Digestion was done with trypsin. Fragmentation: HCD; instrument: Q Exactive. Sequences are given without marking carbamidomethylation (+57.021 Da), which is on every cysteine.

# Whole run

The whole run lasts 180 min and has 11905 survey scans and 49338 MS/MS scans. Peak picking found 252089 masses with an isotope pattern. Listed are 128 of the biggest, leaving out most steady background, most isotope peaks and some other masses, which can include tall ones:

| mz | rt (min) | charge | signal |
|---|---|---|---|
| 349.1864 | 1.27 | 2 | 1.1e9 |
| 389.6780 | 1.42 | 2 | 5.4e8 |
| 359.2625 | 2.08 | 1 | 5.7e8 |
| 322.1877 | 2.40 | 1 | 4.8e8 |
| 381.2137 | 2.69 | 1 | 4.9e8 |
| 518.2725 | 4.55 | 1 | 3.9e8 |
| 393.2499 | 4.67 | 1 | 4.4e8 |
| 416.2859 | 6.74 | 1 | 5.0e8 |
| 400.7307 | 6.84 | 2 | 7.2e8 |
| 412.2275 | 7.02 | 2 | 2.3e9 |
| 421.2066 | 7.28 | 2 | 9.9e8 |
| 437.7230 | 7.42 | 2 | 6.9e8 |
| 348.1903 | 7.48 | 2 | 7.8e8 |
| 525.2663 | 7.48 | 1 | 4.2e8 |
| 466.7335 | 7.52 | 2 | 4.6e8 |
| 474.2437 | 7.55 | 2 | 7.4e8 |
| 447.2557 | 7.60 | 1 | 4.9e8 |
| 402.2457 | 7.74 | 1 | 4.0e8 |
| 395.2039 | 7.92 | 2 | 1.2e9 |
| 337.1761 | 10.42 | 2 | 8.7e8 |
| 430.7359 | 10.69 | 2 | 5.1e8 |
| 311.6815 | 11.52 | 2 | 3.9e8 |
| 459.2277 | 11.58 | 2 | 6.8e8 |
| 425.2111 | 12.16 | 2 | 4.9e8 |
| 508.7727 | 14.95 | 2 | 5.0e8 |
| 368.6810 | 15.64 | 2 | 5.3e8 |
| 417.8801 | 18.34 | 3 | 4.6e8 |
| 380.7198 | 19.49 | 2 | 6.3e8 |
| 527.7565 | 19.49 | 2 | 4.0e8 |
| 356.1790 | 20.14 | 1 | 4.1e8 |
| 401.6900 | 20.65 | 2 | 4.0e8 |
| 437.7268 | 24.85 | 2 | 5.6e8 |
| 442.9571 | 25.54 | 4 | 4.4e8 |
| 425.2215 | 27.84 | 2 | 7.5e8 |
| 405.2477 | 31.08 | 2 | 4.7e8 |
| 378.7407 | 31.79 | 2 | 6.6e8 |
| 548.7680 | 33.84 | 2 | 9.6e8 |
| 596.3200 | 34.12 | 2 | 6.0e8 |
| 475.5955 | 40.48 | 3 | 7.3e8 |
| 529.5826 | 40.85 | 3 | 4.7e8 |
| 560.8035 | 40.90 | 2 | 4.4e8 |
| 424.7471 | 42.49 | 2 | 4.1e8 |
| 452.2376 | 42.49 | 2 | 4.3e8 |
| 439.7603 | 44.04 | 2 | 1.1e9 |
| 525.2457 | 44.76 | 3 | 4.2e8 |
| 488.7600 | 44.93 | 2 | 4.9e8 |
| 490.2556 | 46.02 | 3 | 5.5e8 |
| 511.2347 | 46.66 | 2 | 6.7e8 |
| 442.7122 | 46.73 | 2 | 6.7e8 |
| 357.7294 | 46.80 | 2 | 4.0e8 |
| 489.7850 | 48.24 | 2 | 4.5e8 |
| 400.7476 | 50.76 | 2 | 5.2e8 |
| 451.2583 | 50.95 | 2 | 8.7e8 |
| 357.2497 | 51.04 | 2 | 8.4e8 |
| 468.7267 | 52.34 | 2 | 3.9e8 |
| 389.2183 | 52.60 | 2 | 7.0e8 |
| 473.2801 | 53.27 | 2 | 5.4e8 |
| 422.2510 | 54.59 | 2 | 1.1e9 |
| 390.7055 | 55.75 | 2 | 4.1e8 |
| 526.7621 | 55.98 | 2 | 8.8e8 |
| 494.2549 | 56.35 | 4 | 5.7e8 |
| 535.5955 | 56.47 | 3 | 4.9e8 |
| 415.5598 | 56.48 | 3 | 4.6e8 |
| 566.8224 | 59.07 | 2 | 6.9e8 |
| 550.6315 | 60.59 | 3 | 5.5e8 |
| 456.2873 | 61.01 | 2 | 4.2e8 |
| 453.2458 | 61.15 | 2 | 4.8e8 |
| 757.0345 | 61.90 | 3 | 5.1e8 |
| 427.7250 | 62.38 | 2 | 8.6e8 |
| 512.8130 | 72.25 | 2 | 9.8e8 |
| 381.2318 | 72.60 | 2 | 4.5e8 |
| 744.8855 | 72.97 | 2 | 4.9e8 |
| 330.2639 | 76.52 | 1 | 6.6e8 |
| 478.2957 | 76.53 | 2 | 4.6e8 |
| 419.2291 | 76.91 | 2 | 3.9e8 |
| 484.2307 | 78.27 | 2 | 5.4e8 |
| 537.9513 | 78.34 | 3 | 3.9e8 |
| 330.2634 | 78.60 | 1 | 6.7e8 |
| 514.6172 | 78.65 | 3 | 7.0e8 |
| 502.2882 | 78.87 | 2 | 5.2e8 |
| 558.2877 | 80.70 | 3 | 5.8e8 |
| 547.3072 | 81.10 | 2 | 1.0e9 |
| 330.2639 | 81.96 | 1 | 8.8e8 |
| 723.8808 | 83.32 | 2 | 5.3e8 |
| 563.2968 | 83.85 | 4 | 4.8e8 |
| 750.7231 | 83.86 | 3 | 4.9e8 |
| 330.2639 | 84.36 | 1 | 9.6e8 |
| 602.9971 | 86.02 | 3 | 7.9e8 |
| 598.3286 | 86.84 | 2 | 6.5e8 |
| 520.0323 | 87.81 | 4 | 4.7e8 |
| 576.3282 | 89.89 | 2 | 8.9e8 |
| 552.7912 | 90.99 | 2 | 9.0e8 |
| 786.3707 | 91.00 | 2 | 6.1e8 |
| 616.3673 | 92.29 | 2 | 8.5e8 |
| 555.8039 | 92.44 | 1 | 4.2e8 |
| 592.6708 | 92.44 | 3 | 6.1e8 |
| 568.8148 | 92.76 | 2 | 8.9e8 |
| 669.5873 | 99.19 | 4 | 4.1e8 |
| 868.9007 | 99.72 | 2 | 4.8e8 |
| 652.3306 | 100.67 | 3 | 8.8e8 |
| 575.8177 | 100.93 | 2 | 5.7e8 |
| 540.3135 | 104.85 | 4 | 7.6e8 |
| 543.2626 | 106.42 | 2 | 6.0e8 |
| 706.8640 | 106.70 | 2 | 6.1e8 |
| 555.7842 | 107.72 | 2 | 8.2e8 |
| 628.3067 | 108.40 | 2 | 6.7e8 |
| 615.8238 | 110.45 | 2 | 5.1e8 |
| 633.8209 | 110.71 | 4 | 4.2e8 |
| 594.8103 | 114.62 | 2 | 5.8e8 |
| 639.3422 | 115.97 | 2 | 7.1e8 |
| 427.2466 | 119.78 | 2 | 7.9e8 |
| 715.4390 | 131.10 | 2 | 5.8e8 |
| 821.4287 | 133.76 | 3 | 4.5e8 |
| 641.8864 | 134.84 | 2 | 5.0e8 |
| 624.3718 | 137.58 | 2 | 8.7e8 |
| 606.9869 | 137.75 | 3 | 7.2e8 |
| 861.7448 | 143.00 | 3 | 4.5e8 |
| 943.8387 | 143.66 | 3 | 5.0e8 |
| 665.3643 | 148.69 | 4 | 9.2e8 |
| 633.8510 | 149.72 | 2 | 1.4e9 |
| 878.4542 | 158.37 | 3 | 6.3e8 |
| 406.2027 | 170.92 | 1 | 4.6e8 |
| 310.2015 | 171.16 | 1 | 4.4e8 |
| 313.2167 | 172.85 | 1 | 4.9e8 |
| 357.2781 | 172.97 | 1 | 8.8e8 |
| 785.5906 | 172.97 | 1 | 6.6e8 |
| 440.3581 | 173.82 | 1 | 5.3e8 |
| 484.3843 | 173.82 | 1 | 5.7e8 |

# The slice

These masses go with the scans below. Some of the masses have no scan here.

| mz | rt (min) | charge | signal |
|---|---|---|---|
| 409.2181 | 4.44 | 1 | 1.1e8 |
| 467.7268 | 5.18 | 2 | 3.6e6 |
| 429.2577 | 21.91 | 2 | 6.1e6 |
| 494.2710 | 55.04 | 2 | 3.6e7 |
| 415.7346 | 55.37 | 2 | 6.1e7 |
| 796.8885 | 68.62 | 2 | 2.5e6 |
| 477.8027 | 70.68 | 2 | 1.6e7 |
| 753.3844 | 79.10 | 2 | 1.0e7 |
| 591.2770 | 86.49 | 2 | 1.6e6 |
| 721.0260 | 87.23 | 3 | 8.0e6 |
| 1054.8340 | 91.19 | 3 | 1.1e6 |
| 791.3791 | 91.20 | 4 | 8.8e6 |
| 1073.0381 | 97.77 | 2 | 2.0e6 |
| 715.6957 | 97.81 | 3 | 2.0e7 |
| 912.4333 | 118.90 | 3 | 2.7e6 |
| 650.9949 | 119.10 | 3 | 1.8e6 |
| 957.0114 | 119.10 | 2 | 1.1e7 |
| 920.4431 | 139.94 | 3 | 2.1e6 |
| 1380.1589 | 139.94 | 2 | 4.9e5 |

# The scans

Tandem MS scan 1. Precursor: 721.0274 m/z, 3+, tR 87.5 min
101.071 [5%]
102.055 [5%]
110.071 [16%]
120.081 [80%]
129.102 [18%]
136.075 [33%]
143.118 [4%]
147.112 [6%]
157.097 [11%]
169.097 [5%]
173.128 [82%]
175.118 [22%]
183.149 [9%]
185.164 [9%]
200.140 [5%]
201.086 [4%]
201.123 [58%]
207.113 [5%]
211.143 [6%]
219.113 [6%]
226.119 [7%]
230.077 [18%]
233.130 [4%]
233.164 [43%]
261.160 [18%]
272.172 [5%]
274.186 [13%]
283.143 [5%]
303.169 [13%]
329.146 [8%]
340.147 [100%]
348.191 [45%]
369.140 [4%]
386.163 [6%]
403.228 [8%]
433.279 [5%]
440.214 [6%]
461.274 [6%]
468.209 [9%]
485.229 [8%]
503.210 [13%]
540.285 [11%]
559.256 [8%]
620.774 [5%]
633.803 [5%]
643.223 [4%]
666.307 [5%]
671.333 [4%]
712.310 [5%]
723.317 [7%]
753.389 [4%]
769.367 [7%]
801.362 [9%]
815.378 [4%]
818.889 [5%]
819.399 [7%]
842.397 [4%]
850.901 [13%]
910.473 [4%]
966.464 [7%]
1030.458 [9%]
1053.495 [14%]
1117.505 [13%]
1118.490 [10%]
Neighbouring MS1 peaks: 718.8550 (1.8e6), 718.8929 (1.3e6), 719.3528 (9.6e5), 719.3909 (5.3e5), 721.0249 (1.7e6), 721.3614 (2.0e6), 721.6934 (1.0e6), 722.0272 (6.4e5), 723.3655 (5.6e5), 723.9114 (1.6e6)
Peaks accounted for: 175.12 is y1 +R; 274.19 is y2 +V; 403.23 is y3 +E; 540.29 is y4 +H; 815.38 is y6 +QM(+15.99); 1030.46 is y8 +SQ; 1117.51 is y9 +S; 559.26 is y9²⁺; 723.32 is y12²⁺ +DNV; 801.36 is y14²⁺ +GV; 850.90 is y15²⁺ +V; 201.12 is b2 +SI; 348.19 is b3 +F; 461.27 is b4 +I; 966.46 is y8-CH4SO; 1053.50 is y9-CH4SO; 769.37 is y14-CH4SO²⁺; 842.40 is y15-NH3²⁺; 173.13 is a2; 433.28 is a4; 129.10 is VG-CO internal; 157.10 is VG internal; 230.08 is DN internal; 233.16 is IF-CO internal; 261.16 is IF internal; 329.15 is VDN internal; 386.16 is GVDN internal; 101.07 is imm(Q); 102.06 is imm(E); 110.07 is imm(H); 120.08 is imm(F)
Possible identities:
- SIFIVGVDNVSSQQM(+15.99)HEVR, probability 0.99

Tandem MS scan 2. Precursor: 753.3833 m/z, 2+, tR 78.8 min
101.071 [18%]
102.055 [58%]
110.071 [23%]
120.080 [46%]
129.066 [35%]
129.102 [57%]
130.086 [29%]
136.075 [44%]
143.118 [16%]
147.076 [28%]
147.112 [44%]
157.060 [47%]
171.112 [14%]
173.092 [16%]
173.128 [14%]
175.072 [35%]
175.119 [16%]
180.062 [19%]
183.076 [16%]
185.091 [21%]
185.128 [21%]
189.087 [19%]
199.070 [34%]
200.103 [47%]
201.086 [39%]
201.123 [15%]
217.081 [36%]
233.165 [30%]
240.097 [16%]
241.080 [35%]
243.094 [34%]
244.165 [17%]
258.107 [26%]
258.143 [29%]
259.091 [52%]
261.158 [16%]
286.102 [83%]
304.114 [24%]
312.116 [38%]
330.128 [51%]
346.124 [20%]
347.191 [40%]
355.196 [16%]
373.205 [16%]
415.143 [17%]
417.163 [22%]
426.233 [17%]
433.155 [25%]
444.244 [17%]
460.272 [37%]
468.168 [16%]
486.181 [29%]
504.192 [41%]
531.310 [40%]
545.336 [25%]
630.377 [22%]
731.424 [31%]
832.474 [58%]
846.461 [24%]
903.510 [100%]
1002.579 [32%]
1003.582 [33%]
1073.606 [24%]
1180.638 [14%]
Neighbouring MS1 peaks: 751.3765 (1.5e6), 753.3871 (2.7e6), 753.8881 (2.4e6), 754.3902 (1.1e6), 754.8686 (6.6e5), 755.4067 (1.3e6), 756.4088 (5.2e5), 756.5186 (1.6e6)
Peaks accounted for: 147.11 is y1 +K; 347.19 is y3 +AE; 460.27 is y4 +L; 531.31 is y5 +A; 630.38 is y6 +V; 731.42 is y7 +T; 832.47 is y8 +T; 903.51 is y9 +A; 1002.58 is y10 +V; 1073.61 is y11 +A; 175.07 is b2 +SS; 304.11 is b3 +E; 433.16 is b4 +E; 504.19 is b5 +A; 129.10 is y1-H2O; 130.09 is y1-NH3; 258.14 is y2-H2O; 157.06 is b2-H2O; 286.10 is b3-H2O; 415.14 is b4-H2O; 486.18 is b5-H2O; 147.08 is a2; 143.12 is AV-CO internal; 171.11 is AV internal; 173.09 is AT internal; 173.13 is TV-CO internal; 183.08 is EA-H2O internal; 185.13 is AL internal; 189.09 is SE-CO internal; 199.07 is SE-H2O internal; 201.09 is EA internal; 201.12 is TV internal; 217.08 is SE internal; 241.08 is EE-H2O internal; 259.09 is EE internal; 312.12 is EEA-H2O internal; 330.13 is EEA internal; 346.12 is SEE internal; 373.21 is VATT internal; 417.16 is SEEA internal; 102.06 is imm(E); 1003.58 is y10 isotope
Possible identities:
- SSEEAVATTVALAEK, probability 0.99

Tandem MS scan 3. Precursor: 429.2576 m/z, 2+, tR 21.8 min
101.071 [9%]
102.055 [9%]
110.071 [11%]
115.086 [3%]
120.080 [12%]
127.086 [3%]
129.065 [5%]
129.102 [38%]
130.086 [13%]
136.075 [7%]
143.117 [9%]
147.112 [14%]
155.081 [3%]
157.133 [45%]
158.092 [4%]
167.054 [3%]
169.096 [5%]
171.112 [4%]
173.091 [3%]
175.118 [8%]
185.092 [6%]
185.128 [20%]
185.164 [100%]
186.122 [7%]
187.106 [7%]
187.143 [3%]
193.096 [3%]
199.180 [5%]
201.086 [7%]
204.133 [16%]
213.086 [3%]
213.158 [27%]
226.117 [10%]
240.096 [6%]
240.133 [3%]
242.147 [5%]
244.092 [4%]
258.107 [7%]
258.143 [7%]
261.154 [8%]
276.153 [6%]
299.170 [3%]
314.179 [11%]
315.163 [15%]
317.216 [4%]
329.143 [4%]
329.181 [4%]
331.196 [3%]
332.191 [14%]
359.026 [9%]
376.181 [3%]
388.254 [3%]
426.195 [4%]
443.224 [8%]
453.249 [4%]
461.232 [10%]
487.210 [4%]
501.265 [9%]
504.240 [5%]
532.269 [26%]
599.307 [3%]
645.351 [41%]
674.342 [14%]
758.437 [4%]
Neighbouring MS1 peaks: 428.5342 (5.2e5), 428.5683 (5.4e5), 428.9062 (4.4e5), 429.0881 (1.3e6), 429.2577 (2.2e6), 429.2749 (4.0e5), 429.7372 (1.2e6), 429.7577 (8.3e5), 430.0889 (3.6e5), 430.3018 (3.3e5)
Peaks accounted for: 147.11 is y1 +K; 204.13 is y2 +G; 332.19 is y3 +Q; 461.23 is y4 +E; 532.27 is y5 +A; 645.35 is y6 +I; 758.44 is y7 +I; 213.16 is b2 +VI; 129.10 is y1-H2O; 130.09 is y1-NH3; 186.12 is y2-H2O; 187.11 is y2-NH3; 314.18 is y3-H2O; 315.16 is y3-NH3; 443.22 is y4-H2O; 185.16 is a2; 157.13 is IA-CO internal; 173.09 is AE-CO internal; 185.13 is IA internal; 201.09 is AE internal; 240.10 is EQ-H2O internal; 258.11 is EQ internal; 329.14 is AEQ internal; 101.07 is imm(Q); 102.06 is imm(E)
Possible identities:
- VIIAEQGK, probability 0.99

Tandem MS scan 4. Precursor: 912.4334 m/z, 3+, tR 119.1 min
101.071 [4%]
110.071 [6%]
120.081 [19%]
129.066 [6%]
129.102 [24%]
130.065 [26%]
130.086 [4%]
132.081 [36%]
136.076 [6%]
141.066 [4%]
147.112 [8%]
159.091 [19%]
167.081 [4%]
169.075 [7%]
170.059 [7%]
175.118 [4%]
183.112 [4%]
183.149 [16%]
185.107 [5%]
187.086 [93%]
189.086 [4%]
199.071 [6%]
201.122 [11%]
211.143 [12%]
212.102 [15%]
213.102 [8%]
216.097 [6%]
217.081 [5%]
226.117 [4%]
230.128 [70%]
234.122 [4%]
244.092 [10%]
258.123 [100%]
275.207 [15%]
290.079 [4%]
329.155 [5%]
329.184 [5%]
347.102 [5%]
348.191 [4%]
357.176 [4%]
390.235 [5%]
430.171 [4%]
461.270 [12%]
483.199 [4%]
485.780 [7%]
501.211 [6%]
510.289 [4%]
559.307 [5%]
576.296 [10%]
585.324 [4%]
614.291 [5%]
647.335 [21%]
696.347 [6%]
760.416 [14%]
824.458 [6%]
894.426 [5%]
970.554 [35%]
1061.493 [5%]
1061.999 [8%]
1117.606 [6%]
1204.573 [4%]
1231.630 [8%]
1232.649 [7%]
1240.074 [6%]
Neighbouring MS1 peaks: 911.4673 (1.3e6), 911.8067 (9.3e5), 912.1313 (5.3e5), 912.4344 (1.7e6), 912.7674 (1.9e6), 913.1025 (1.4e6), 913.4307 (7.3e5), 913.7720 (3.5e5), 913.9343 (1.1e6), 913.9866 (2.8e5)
Peaks accounted for: 147.11 is y1 +K; 275.21 is y2 +K; 390.24 is y3 +D; 461.27 is y4 +A; 576.30 is y5 +D; 647.34 is y6 +A; 760.42 is y7 +I; 970.55 is y9 +PI; 485.78 is y9²⁺; 258.12 is b2 +AW; 501.21 is b5 +AGD; 614.29 is b6 +I; 129.10 is y1-H2O; 130.09 is y1-NH3; 894.43 is y16-NH3²⁺; 483.20 is b5-H2O; 230.13 is a2; 129.07 is AG internal; 183.11 is IS-H2O internal; 183.15 is PI-CO internal; 189.09 is SE-CO internal; 199.07 is SE-H2O internal; 201.12 is IS internal; 211.14 is PI internal; 217.08 is SE internal; 244.09 is AGD internal; 290.08 is CE internal; 347.10 is GCE internal; 357.18 is AGDI internal; 430.17 is WAGD internal; 510.29 is PIIAD internal; 101.07 is imm(Q); 120.08 is imm(F); 159.09 is imm(W)
Possible identities:
- AWAGDISETQGCEVNFPIIADADKK, probability 0.99

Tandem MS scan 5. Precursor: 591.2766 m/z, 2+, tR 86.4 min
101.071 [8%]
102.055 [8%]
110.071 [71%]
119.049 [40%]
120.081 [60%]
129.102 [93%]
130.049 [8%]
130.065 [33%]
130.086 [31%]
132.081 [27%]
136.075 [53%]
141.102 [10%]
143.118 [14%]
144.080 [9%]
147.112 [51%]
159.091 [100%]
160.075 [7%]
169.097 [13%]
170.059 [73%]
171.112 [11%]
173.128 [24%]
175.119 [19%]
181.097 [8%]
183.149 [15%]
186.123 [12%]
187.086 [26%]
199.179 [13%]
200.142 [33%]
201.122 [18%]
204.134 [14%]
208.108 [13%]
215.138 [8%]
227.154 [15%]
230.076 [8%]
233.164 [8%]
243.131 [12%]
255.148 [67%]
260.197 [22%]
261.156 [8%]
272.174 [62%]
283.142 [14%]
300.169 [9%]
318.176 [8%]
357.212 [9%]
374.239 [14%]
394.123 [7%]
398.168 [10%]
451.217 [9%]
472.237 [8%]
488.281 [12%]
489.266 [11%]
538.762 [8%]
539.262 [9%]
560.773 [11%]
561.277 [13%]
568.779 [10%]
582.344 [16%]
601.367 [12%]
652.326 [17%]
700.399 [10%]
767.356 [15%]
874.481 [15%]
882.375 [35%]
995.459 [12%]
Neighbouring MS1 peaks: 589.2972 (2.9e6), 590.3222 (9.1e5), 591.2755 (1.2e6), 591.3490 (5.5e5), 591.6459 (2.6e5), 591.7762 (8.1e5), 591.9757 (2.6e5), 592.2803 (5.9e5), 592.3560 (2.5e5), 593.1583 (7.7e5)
Peaks accounted for: 147.11 is y1 +K; 260.20 is y2 +L; 374.24 is y3 +N; 489.27 is y4 +D; 652.33 is y5 +Y; 767.36 is y6 +D; 882.38 is y7 +D; 995.46 is y8 +L; 300.17 is b2 +WL; 129.10 is y1-H2O; 130.09 is y1-NH3; 357.21 is y3-NH3; 472.24 is y4-NH3; 272.17 is a2; 394.12 is DDY internal; 136.08 is imm(Y); 159.09 is imm(W)
Possible identities:
- WLDDYDNLK, probability 0.99

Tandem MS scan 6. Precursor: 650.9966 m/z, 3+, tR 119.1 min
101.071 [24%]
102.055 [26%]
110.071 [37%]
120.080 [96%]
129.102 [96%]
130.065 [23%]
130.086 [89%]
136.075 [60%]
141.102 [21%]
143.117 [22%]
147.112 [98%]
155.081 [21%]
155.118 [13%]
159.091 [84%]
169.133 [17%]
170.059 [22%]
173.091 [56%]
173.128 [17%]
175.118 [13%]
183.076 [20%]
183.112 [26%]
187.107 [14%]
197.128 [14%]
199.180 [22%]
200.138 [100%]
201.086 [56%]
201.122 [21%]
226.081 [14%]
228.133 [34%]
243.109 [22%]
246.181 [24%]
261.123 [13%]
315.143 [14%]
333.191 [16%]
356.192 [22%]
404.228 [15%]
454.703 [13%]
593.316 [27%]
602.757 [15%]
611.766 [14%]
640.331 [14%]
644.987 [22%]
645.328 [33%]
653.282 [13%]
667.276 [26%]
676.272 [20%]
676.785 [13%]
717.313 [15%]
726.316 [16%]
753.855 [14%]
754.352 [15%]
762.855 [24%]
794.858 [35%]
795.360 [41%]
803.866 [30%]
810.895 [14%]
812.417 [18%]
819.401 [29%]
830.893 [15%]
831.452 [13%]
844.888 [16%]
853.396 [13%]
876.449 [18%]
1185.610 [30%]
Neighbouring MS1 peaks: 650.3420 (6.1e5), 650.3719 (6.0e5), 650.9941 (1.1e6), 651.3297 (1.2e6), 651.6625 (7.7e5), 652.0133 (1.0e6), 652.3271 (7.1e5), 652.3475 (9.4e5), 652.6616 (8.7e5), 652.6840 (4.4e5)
Peaks accounted for: 147.11 is y1 +K; 246.18 is y2 +V; 173.13 is y3²⁺ +V; 819.40 is y15²⁺; 201.09 is b2 +EA; 129.10 is y1-H2O; 130.09 is y1-NH3; 753.86 is y14-H2O²⁺; 754.35 is y14-NH3²⁺; 810.90 is y15-NH3²⁺; 183.08 is b2-H2O; 102.06 is a1; 173.09 is a2; 644.99 is precursor-H2O³⁺; 101.07 is imm(Q)
Possible identities:
- EALLSNLEEGQEVVGVVK and a potassium ion in place of a proton (+37.956 Da), position not fixed by the fragments, probability 0.40

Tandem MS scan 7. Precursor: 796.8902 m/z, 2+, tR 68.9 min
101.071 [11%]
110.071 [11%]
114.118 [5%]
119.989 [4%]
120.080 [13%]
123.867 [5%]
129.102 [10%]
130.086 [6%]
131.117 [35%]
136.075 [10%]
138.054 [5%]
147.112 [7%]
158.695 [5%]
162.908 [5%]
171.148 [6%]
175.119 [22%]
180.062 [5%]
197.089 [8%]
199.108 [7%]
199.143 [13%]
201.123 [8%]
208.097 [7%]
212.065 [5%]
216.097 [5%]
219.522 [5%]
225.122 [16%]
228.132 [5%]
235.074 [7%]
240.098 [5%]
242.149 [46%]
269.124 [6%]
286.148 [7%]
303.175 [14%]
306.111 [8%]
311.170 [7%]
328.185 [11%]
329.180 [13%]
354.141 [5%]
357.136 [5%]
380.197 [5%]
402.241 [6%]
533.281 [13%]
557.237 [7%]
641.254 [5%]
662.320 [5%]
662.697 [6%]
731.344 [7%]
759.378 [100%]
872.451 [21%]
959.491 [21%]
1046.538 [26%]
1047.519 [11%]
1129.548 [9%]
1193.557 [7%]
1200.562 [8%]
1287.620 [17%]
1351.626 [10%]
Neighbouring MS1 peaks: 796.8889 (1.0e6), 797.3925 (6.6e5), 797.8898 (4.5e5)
Peaks accounted for: 175.12 is y1 +R; 303.18 is y2 +Q; 402.24 is y3 +V; 533.28 is y4 +M; 662.32 is y5 +E; 759.38 is y6 +P; 872.45 is y7 +L; 959.49 is y8 +S; 1193.56 is y10 +M(+15.99)S; 1351.63 is y12 +SA; 242.15 is b2 +LQ; 329.18 is b3 +S; 286.15 is y2-NH3; 1287.62 is y12-CH4SO; 731.34 is y13-H2O²⁺; 225.12 is b2-NH3; 311.17 is b3-H2O; 201.12 is SL internal; 216.10 is QS internal; 228.13 is VQ internal; 235.07 is M(+15.99)S internal; 306.11 is SAM(+15.99) internal; 101.07 is imm(Q)
Possible identities:
- LQSAM(+15.99)SSLPEMVQR, probability 0.99

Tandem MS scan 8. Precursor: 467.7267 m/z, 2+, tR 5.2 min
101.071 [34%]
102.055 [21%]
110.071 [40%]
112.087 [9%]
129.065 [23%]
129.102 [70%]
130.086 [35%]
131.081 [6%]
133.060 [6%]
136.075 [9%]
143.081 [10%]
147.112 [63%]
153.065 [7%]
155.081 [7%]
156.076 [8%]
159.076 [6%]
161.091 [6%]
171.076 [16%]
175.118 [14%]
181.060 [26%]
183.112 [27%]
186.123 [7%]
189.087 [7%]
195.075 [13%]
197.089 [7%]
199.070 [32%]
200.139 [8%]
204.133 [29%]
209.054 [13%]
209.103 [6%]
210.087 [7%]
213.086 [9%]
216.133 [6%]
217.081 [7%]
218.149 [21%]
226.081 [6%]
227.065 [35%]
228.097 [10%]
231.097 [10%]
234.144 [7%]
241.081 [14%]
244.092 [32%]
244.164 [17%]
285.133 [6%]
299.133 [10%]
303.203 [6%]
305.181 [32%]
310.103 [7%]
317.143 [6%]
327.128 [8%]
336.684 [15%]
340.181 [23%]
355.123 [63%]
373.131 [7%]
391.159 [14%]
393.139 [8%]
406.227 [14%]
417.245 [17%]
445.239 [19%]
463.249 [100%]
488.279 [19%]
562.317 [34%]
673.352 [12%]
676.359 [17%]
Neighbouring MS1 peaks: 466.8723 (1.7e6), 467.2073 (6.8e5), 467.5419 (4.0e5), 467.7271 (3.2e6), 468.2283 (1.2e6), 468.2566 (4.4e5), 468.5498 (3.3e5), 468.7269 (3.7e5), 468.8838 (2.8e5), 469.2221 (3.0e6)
Peaks accounted for: no ion series assigned
Possible identities: none found

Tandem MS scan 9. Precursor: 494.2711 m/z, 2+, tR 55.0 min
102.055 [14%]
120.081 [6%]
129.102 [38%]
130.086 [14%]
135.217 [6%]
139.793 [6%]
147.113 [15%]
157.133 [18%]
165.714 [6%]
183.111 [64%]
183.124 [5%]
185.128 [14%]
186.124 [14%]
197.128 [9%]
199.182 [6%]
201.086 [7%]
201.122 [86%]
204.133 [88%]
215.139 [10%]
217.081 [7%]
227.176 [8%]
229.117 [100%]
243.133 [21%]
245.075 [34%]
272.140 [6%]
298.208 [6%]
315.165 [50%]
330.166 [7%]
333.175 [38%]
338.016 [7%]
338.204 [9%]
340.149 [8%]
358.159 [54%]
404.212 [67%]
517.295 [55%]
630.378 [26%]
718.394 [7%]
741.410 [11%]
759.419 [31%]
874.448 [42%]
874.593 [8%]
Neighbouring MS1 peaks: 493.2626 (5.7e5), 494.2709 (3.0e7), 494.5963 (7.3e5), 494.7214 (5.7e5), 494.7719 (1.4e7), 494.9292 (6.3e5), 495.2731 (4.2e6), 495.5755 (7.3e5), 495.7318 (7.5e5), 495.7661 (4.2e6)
Peaks accounted for: 147.11 is y1 +K; 204.13 is y2 +G; 333.18 is y3 +E; 404.21 is y4 +A; 517.30 is y5 +L; 630.38 is y6 +L; 759.42 is y7 +E; 874.45 is y8 +D; 229.12 is b2 +LD; 358.16 is b3 +E; 129.10 is y1-H2O; 130.09 is y1-NH3; 186.12 is y2-H2O; 315.17 is y3-H2O; 741.41 is y7-H2O; 340.15 is b3-H2O; 201.12 is a2; 330.17 is a3; 157.13 is LA-CO internal; 185.13 is LA internal; 201.09 is AE internal; 215.14 is EL-CO internal; 217.08 is DE-CO internal; 227.18 is LL internal; 243.13 is EL internal; 245.08 is DE internal; 298.21 is LLA internal; 102.06 is imm(E)
Possible identities:
- LDELLAEGK, probability 0.99

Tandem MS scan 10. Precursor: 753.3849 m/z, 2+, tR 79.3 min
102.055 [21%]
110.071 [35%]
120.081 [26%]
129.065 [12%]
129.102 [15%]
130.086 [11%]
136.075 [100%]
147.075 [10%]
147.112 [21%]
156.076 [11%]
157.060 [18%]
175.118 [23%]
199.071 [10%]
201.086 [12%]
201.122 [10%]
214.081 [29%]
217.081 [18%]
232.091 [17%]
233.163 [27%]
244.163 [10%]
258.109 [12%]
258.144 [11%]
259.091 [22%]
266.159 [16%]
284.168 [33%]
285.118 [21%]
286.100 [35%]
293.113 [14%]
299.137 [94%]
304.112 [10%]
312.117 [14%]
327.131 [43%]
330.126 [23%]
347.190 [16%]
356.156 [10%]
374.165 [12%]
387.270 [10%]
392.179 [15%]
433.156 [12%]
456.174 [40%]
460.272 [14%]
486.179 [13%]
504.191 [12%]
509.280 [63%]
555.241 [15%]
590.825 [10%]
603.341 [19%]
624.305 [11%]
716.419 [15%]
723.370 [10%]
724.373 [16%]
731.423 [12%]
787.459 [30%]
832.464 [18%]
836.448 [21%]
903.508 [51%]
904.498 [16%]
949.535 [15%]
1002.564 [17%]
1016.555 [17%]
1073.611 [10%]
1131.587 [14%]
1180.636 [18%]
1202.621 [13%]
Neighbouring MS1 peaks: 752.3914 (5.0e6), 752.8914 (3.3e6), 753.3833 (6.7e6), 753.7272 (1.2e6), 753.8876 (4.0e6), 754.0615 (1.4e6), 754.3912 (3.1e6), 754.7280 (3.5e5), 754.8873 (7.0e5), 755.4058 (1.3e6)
The same precursor as scan 2. The peaks in common include scan 2's y1, y3, y4, y7, y8, y9, y10 and y11.
Peaks accounted for: 147.11 is y1 +K; 347.19 is y3 +AE; 460.27 is y4 +L; 731.42 is y7 +TVA; 832.46 is y8 +T; 903.51 is y9 +A; 1002.56 is y10 +V; 1073.61 is y11 +A; 304.11 is b3 +SSE; 433.16 is b4 +E; 504.19 is b5 +A; 129.10 is y1-H2O; 130.09 is y1-NH3; 258.14 is y2-H2O; 157.06 is b2-H2O; 286.10 is b3-H2O; 486.18 is b5-H2O; 147.08 is a2; 312.12 is EEA-H2O internal; 330.13 is EEA internal; 102.06 is imm(E)
Possible identities:
- SSEEAVATTVALAEK, probability 0.99

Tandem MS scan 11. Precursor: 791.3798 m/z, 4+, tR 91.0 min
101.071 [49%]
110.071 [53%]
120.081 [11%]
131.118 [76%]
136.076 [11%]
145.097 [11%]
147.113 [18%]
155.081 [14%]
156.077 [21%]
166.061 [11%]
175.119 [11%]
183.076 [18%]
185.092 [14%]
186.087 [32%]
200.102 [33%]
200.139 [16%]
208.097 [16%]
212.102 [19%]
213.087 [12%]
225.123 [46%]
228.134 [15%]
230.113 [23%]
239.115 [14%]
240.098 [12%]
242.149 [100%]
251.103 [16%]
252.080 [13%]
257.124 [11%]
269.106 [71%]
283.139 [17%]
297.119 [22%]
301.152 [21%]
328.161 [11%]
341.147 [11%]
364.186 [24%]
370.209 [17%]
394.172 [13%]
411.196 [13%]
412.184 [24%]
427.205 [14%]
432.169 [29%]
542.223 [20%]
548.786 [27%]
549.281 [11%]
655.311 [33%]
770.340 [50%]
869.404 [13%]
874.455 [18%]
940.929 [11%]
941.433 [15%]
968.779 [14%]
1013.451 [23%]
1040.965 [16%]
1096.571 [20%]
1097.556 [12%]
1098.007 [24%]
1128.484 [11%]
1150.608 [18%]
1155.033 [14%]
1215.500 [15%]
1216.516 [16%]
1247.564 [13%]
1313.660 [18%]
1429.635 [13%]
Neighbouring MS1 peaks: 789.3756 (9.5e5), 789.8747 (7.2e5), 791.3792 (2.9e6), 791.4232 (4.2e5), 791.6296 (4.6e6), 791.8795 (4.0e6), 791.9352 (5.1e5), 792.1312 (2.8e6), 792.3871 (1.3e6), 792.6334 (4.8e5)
Peaks accounted for: 156.08 is y1 +H; 427.21 is y3 +RD; 542.22 is y4 +D; 655.31 is y5 +I; 328.16 is y5²⁺; 770.34 is y6 +D; 869.40 is y7 +V; 1013.45 is y9 +GS; 1128.48 is y10 +D; 1215.50 is y11 +S; 1429.64 is y13 +TL; 940.93 is y17²⁺; 1040.97 is y19²⁺ +AE; 1098.01 is y20²⁺ +N; 242.15 is b2 +LQ; 370.21 is b3 +Q; 225.12 is b2-NH3; 101.07 is imm(Q); 110.07 is imm(H); 941.43 is y17²⁺ isotope
Possible identities:
- LQQTAQANLNAENSLHTLSDGSVDIDRDH, probability 0.99

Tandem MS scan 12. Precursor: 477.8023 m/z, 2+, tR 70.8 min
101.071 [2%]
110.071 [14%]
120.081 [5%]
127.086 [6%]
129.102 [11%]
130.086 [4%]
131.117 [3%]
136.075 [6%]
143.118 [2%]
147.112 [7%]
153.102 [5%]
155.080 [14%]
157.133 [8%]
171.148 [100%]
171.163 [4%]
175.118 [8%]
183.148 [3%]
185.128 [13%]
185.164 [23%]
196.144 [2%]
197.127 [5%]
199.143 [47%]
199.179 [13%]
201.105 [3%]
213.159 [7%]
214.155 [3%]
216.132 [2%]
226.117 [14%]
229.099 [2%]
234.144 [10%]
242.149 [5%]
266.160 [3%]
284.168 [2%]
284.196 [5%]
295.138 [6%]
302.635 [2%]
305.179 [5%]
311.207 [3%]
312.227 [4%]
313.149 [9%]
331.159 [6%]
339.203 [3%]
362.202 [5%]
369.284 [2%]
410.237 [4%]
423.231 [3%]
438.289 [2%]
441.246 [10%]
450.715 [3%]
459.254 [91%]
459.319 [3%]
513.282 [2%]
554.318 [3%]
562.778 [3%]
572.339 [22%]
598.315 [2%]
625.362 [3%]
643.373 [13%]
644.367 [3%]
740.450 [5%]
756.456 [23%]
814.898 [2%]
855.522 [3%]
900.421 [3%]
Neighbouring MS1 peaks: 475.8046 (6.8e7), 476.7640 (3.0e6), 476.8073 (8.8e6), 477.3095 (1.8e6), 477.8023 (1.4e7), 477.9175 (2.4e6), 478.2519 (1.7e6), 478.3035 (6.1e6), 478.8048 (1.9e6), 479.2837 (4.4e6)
Peaks accounted for: 147.11 is y1 +K; 234.14 is y2 +S; 305.18 is y3 +A; 362.20 is y4 +G; 459.25 is y5 +P; 572.34 is y6 +L; 643.37 is y7 +A; 756.46 is y8 +L; 855.52 is y9 +V; 199.14 is b2 +VV; 312.23 is b3 +L; 129.10 is y1-H2O; 130.09 is y1-NH3; 216.13 is y2-H2O; 441.25 is y5-H2O; 625.36 is y7-H2O; 171.15 is a2; 127.09 is PG-CO internal; 155.08 is PG internal; 157.13 is LA-CO internal; 185.13 is LA internal; 185.16 is VL-CO internal; 213.16 is VL internal; 226.12 is PGA internal; 284.20 is VLA internal; 313.15 is PGAS internal; 339.20 is ALPG internal
Possible identities:
- VVLALPGASK, probability 0.99

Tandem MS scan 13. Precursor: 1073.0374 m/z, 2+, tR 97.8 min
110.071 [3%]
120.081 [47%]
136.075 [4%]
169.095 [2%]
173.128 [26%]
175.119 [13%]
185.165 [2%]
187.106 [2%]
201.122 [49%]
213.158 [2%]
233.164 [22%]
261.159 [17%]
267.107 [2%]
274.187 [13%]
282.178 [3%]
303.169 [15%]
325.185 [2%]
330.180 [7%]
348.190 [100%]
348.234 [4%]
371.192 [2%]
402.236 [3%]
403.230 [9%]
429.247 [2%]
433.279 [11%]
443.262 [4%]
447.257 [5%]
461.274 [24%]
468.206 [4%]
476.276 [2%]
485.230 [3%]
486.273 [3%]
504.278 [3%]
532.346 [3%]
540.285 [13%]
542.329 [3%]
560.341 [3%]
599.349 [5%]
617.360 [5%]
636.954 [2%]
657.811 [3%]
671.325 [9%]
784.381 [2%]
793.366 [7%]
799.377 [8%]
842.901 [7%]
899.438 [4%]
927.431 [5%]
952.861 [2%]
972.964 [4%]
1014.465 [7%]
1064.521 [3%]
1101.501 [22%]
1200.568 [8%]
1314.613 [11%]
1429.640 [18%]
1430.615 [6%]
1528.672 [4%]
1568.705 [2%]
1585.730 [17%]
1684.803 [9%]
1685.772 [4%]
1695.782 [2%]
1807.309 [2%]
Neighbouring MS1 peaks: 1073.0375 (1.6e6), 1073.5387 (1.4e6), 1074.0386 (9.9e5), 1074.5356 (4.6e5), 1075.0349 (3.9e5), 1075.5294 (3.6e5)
Compared with scan 1, the neutral mass is about 16.00 Da lighter. Recurring here: scan 1's b2, b3, b4, y1, y2, y3 and y4. Moved by the same mass, divided by the ion's charge: that scan's y6 to 799.38, y8 to 1014.47, y9 to 1101.50, y14²⁺ to 793.37, y15²⁺ to 842.90.
Peaks accounted for: 175.12 is y1 +R; 274.19 is y2 +V; 403.23 is y3 +E; 540.29 is y4 +H; 671.33 is y5 +M; 799.38 is y6 +Q; 927.43 is y7 +Q; 1014.47 is y8 +S; 1101.50 is y9 +S; 1200.57 is y10 +V; 1314.61 is y11 +N; 657.81 is y11²⁺; 1429.64 is y12 +D; 1585.73 is y14 +GV; 793.37 is y14²⁺; 1684.80 is y15 +V; 842.90 is y15²⁺; 899.44 is y16²⁺ +I; 972.96 is y17²⁺ +F; 201.12 is b2 +SI; 348.19 is b3 +F; 461.27 is b4 +I; 560.34 is b5 +V; 617.36 is b6 +G; 1568.71 is y14-NH3; 330.18 is b3-H2O; 443.26 is b4-H2O; 542.33 is b5-H2O; 599.35 is b6-H2O; 173.13 is a2; 433.28 is a4; 532.35 is a5; 1064.52 is precursor-NH3²⁺; 169.10 is VS-H2O internal; 185.17 is IV-CO internal; 187.11 is VS internal; 213.16 is IV internal; 233.16 is IF-CO internal; 261.16 is IF internal; 267.11 is HE internal; 371.19 is VGVD internal; 110.07 is imm(H); 120.08 is imm(F)
Possible identities:
- SIFIVGVDNVSSQQMHEVR, probability 0.99

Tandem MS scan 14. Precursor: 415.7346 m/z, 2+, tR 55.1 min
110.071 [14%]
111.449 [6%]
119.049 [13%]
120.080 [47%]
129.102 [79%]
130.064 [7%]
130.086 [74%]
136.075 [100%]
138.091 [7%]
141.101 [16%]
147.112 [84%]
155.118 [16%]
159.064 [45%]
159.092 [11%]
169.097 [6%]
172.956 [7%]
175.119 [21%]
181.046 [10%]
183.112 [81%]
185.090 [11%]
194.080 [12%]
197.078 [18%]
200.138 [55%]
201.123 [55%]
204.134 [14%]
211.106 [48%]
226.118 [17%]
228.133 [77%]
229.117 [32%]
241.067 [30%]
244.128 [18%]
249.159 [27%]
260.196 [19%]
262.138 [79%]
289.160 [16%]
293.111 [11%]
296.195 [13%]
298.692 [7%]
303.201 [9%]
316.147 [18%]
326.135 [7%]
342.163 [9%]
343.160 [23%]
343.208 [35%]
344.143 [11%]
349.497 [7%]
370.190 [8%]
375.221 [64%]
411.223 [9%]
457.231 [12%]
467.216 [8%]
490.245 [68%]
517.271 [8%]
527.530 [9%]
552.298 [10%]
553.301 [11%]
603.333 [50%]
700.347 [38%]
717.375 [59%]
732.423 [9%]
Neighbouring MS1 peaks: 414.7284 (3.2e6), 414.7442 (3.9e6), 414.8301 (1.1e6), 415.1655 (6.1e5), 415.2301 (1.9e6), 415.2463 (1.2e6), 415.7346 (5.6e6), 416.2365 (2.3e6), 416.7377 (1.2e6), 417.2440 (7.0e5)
Peaks accounted for: 147.11 is y1 +K; 262.14 is y2 +D; 375.22 is y3 +L; 490.25 is y4 +D; 603.33 is y5 +I; 717.38 is y6 +N; 228.13 is b2 +LN; 129.10 is y1-H2O; 130.09 is y1-NH3; 244.13 is y2-H2O; 700.35 is y6-NH3; 211.11 is b2-NH3; 552.30 is b5-NH3; 200.14 is a2; 201.12 is ID-CO internal; 229.12 is ID internal; 343.16 is NID internal; 344.14 is DLD internal
Possible identities:
- LNIDLDK, probability 0.95

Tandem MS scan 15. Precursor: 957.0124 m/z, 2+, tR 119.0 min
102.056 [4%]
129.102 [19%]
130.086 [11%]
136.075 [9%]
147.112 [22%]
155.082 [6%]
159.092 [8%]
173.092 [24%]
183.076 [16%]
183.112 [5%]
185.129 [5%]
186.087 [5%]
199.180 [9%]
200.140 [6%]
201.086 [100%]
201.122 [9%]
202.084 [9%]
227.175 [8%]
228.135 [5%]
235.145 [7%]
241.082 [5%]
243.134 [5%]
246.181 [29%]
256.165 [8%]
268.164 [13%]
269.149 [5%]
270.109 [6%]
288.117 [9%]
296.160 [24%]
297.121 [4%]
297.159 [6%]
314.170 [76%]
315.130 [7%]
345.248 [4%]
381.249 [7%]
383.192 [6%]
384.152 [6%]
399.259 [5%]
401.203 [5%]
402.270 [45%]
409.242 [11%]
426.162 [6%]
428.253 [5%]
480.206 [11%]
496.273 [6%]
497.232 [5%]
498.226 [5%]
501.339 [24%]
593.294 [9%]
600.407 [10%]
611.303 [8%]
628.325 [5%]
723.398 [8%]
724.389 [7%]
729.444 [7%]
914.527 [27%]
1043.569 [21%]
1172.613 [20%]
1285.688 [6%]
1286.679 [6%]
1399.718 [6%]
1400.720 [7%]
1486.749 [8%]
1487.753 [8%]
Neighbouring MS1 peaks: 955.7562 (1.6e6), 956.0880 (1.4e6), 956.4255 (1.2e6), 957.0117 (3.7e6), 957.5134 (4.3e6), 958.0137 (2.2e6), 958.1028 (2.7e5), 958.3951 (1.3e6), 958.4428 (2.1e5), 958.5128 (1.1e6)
Peaks accounted for: 147.11 is y1 +K; 246.18 is y2 +V; 345.25 is y3 +V; 402.27 is y4 +G; 501.34 is y5 +V; 600.41 is y6 +V; 729.44 is y7 +E; 914.53 is y9 +GQ; 1043.57 is y10 +E; 1172.61 is y11 +E; 1285.69 is y12 +L; 201.09 is b2 +EA; 314.17 is b3 +L; 628.33 is b6 +LSN; 129.10 is y1-H2O; 130.09 is y1-NH3; 183.08 is b2-H2O; 296.16 is b3-H2O; 409.24 is b4-H2O; 496.27 is b5-H2O; 611.30 is b6-NH3; 723.40 is b7-H2O; 724.39 is b7-NH3; 102.06 is a1; 173.09 is a2; 183.11 is LS-H2O internal; 185.13 is AL internal; 186.09 is GQ internal; 199.18 is LL-CO internal; 200.14 is NL-CO internal; 201.12 is LS internal; 202.08 is SN internal; 227.18 is LL internal; 228.14 is NL internal; 243.13 is LE internal; 256.17 is VVG internal; 297.12 is EGQ-H2O internal; 315.13 is EGQ internal
Possible identities:
- EALLSNLEEGQEVVGVVK, probability 0.99

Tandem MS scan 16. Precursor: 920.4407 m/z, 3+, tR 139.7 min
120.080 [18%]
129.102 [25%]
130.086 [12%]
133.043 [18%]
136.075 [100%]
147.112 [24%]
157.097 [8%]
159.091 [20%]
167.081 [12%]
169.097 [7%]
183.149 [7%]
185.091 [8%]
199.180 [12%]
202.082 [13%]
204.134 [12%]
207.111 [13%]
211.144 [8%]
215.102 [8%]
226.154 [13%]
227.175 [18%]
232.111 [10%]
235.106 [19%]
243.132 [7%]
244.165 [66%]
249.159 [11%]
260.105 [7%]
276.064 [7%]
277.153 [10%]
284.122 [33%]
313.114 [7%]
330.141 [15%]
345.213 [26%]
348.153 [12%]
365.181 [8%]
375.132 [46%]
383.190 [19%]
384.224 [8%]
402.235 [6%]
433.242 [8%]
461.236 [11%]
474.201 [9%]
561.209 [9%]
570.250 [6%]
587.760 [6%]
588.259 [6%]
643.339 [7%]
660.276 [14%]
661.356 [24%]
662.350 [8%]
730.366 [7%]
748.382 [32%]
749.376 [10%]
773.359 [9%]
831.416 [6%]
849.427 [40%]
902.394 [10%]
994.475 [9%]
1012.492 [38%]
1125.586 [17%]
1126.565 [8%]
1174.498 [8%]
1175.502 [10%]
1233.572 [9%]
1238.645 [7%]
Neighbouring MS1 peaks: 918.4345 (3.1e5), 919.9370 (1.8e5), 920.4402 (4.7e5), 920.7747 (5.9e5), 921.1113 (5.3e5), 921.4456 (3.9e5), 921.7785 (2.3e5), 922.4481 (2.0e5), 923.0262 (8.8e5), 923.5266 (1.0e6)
Peaks accounted for: 147.11 is y1 +K; 244.17 is y2 +P; 345.21 is y3 +T; 402.24 is y4 +G; 661.36 is y7 +GTT; 748.38 is y8 +S; 849.43 is y9 +T; 1012.49 is y10 +Y; 1125.59 is y11 +L; 1238.65 is y12 +L; 215.10 is b2 +VD; 375.13 is b3 +C; 474.20 is b4 +V; 660.28 is b5 +W; 773.36 is b6 +L; 902.39 is b7 +E; 1174.50 is b10 +SNA; 129.10 is y1-H2O; 130.09 is y1-NH3; 226.15 is y2-H2O; 384.22 is y4-H2O; 643.34 is y7-H2O; 730.37 is y8-H2O; 831.42 is y9-H2O; 994.48 is y10-H2O; 157.10 is PS-CO internal; 167.08 is PS-H2O internal; 169.10 is AP internal; 185.09 is PS internal; 199.18 is LL-CO internal; 202.08 is SN internal; 227.18 is LL internal; 232.11 is CV-CO internal; 243.13 is LE internal; 249.16 is YL-CO internal; 260.11 is CV internal; 276.06 is DC internal; 277.15 is YL internal; 330.14 is PSY-H2O internal; 348.15 is PSY internal; 461.24 is PSYL internal; 561.21 is DCVW internal; 133.04 is imm(C(cam)); 136.08 is imm(Y); 159.09 is imm(W); 1175.50 is b10 isotope
Possible identities:
- VDCVWLESNAPSYLLYTSGTTGTPK, probability 0.99

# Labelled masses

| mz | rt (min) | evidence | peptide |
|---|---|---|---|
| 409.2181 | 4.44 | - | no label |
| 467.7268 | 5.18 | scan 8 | no label |
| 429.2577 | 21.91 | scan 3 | VIIAEQGK |
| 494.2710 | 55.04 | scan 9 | LDELLAEGK |
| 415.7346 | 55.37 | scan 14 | LNIDLDK |
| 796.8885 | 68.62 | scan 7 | LQSAM(+15.99)SSLPEMVQR |
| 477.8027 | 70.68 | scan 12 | VVLALPGASK |
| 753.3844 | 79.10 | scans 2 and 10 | SSEEAVATTVALAEK |
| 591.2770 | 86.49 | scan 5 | WLDDYDNLK |
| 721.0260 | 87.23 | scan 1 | SIFIVGVDNVSSQQM(+15.99)HEVR |
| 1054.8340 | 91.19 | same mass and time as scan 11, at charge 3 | LQQTAQANLNAENSLHTLSDGSVDIDRDH |
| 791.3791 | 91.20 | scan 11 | LQQTAQANLNAENSLHTLSDGSVDIDRDH |
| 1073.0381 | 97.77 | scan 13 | SIFIVGVDNVSSQQMHEVR |
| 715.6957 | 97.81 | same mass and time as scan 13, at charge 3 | SIFIVGVDNVSSQQMHEVR |
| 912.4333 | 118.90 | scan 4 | AWAGDISETQGCEVNFPIIADADKK |
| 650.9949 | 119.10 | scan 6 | EALLSNLEEGQEVVGVVK + a potassium ion in place of a proton (+37.956 Da) (site open) (only a guess) |
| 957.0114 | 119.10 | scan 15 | EALLSNLEEGQEVVGVVK |
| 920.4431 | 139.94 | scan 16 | VDCVWLESNAPSYLLYTSGTTGTPK |
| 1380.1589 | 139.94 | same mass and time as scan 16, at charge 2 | VDCVWLESNAPSYLLYTSGTTGTPK |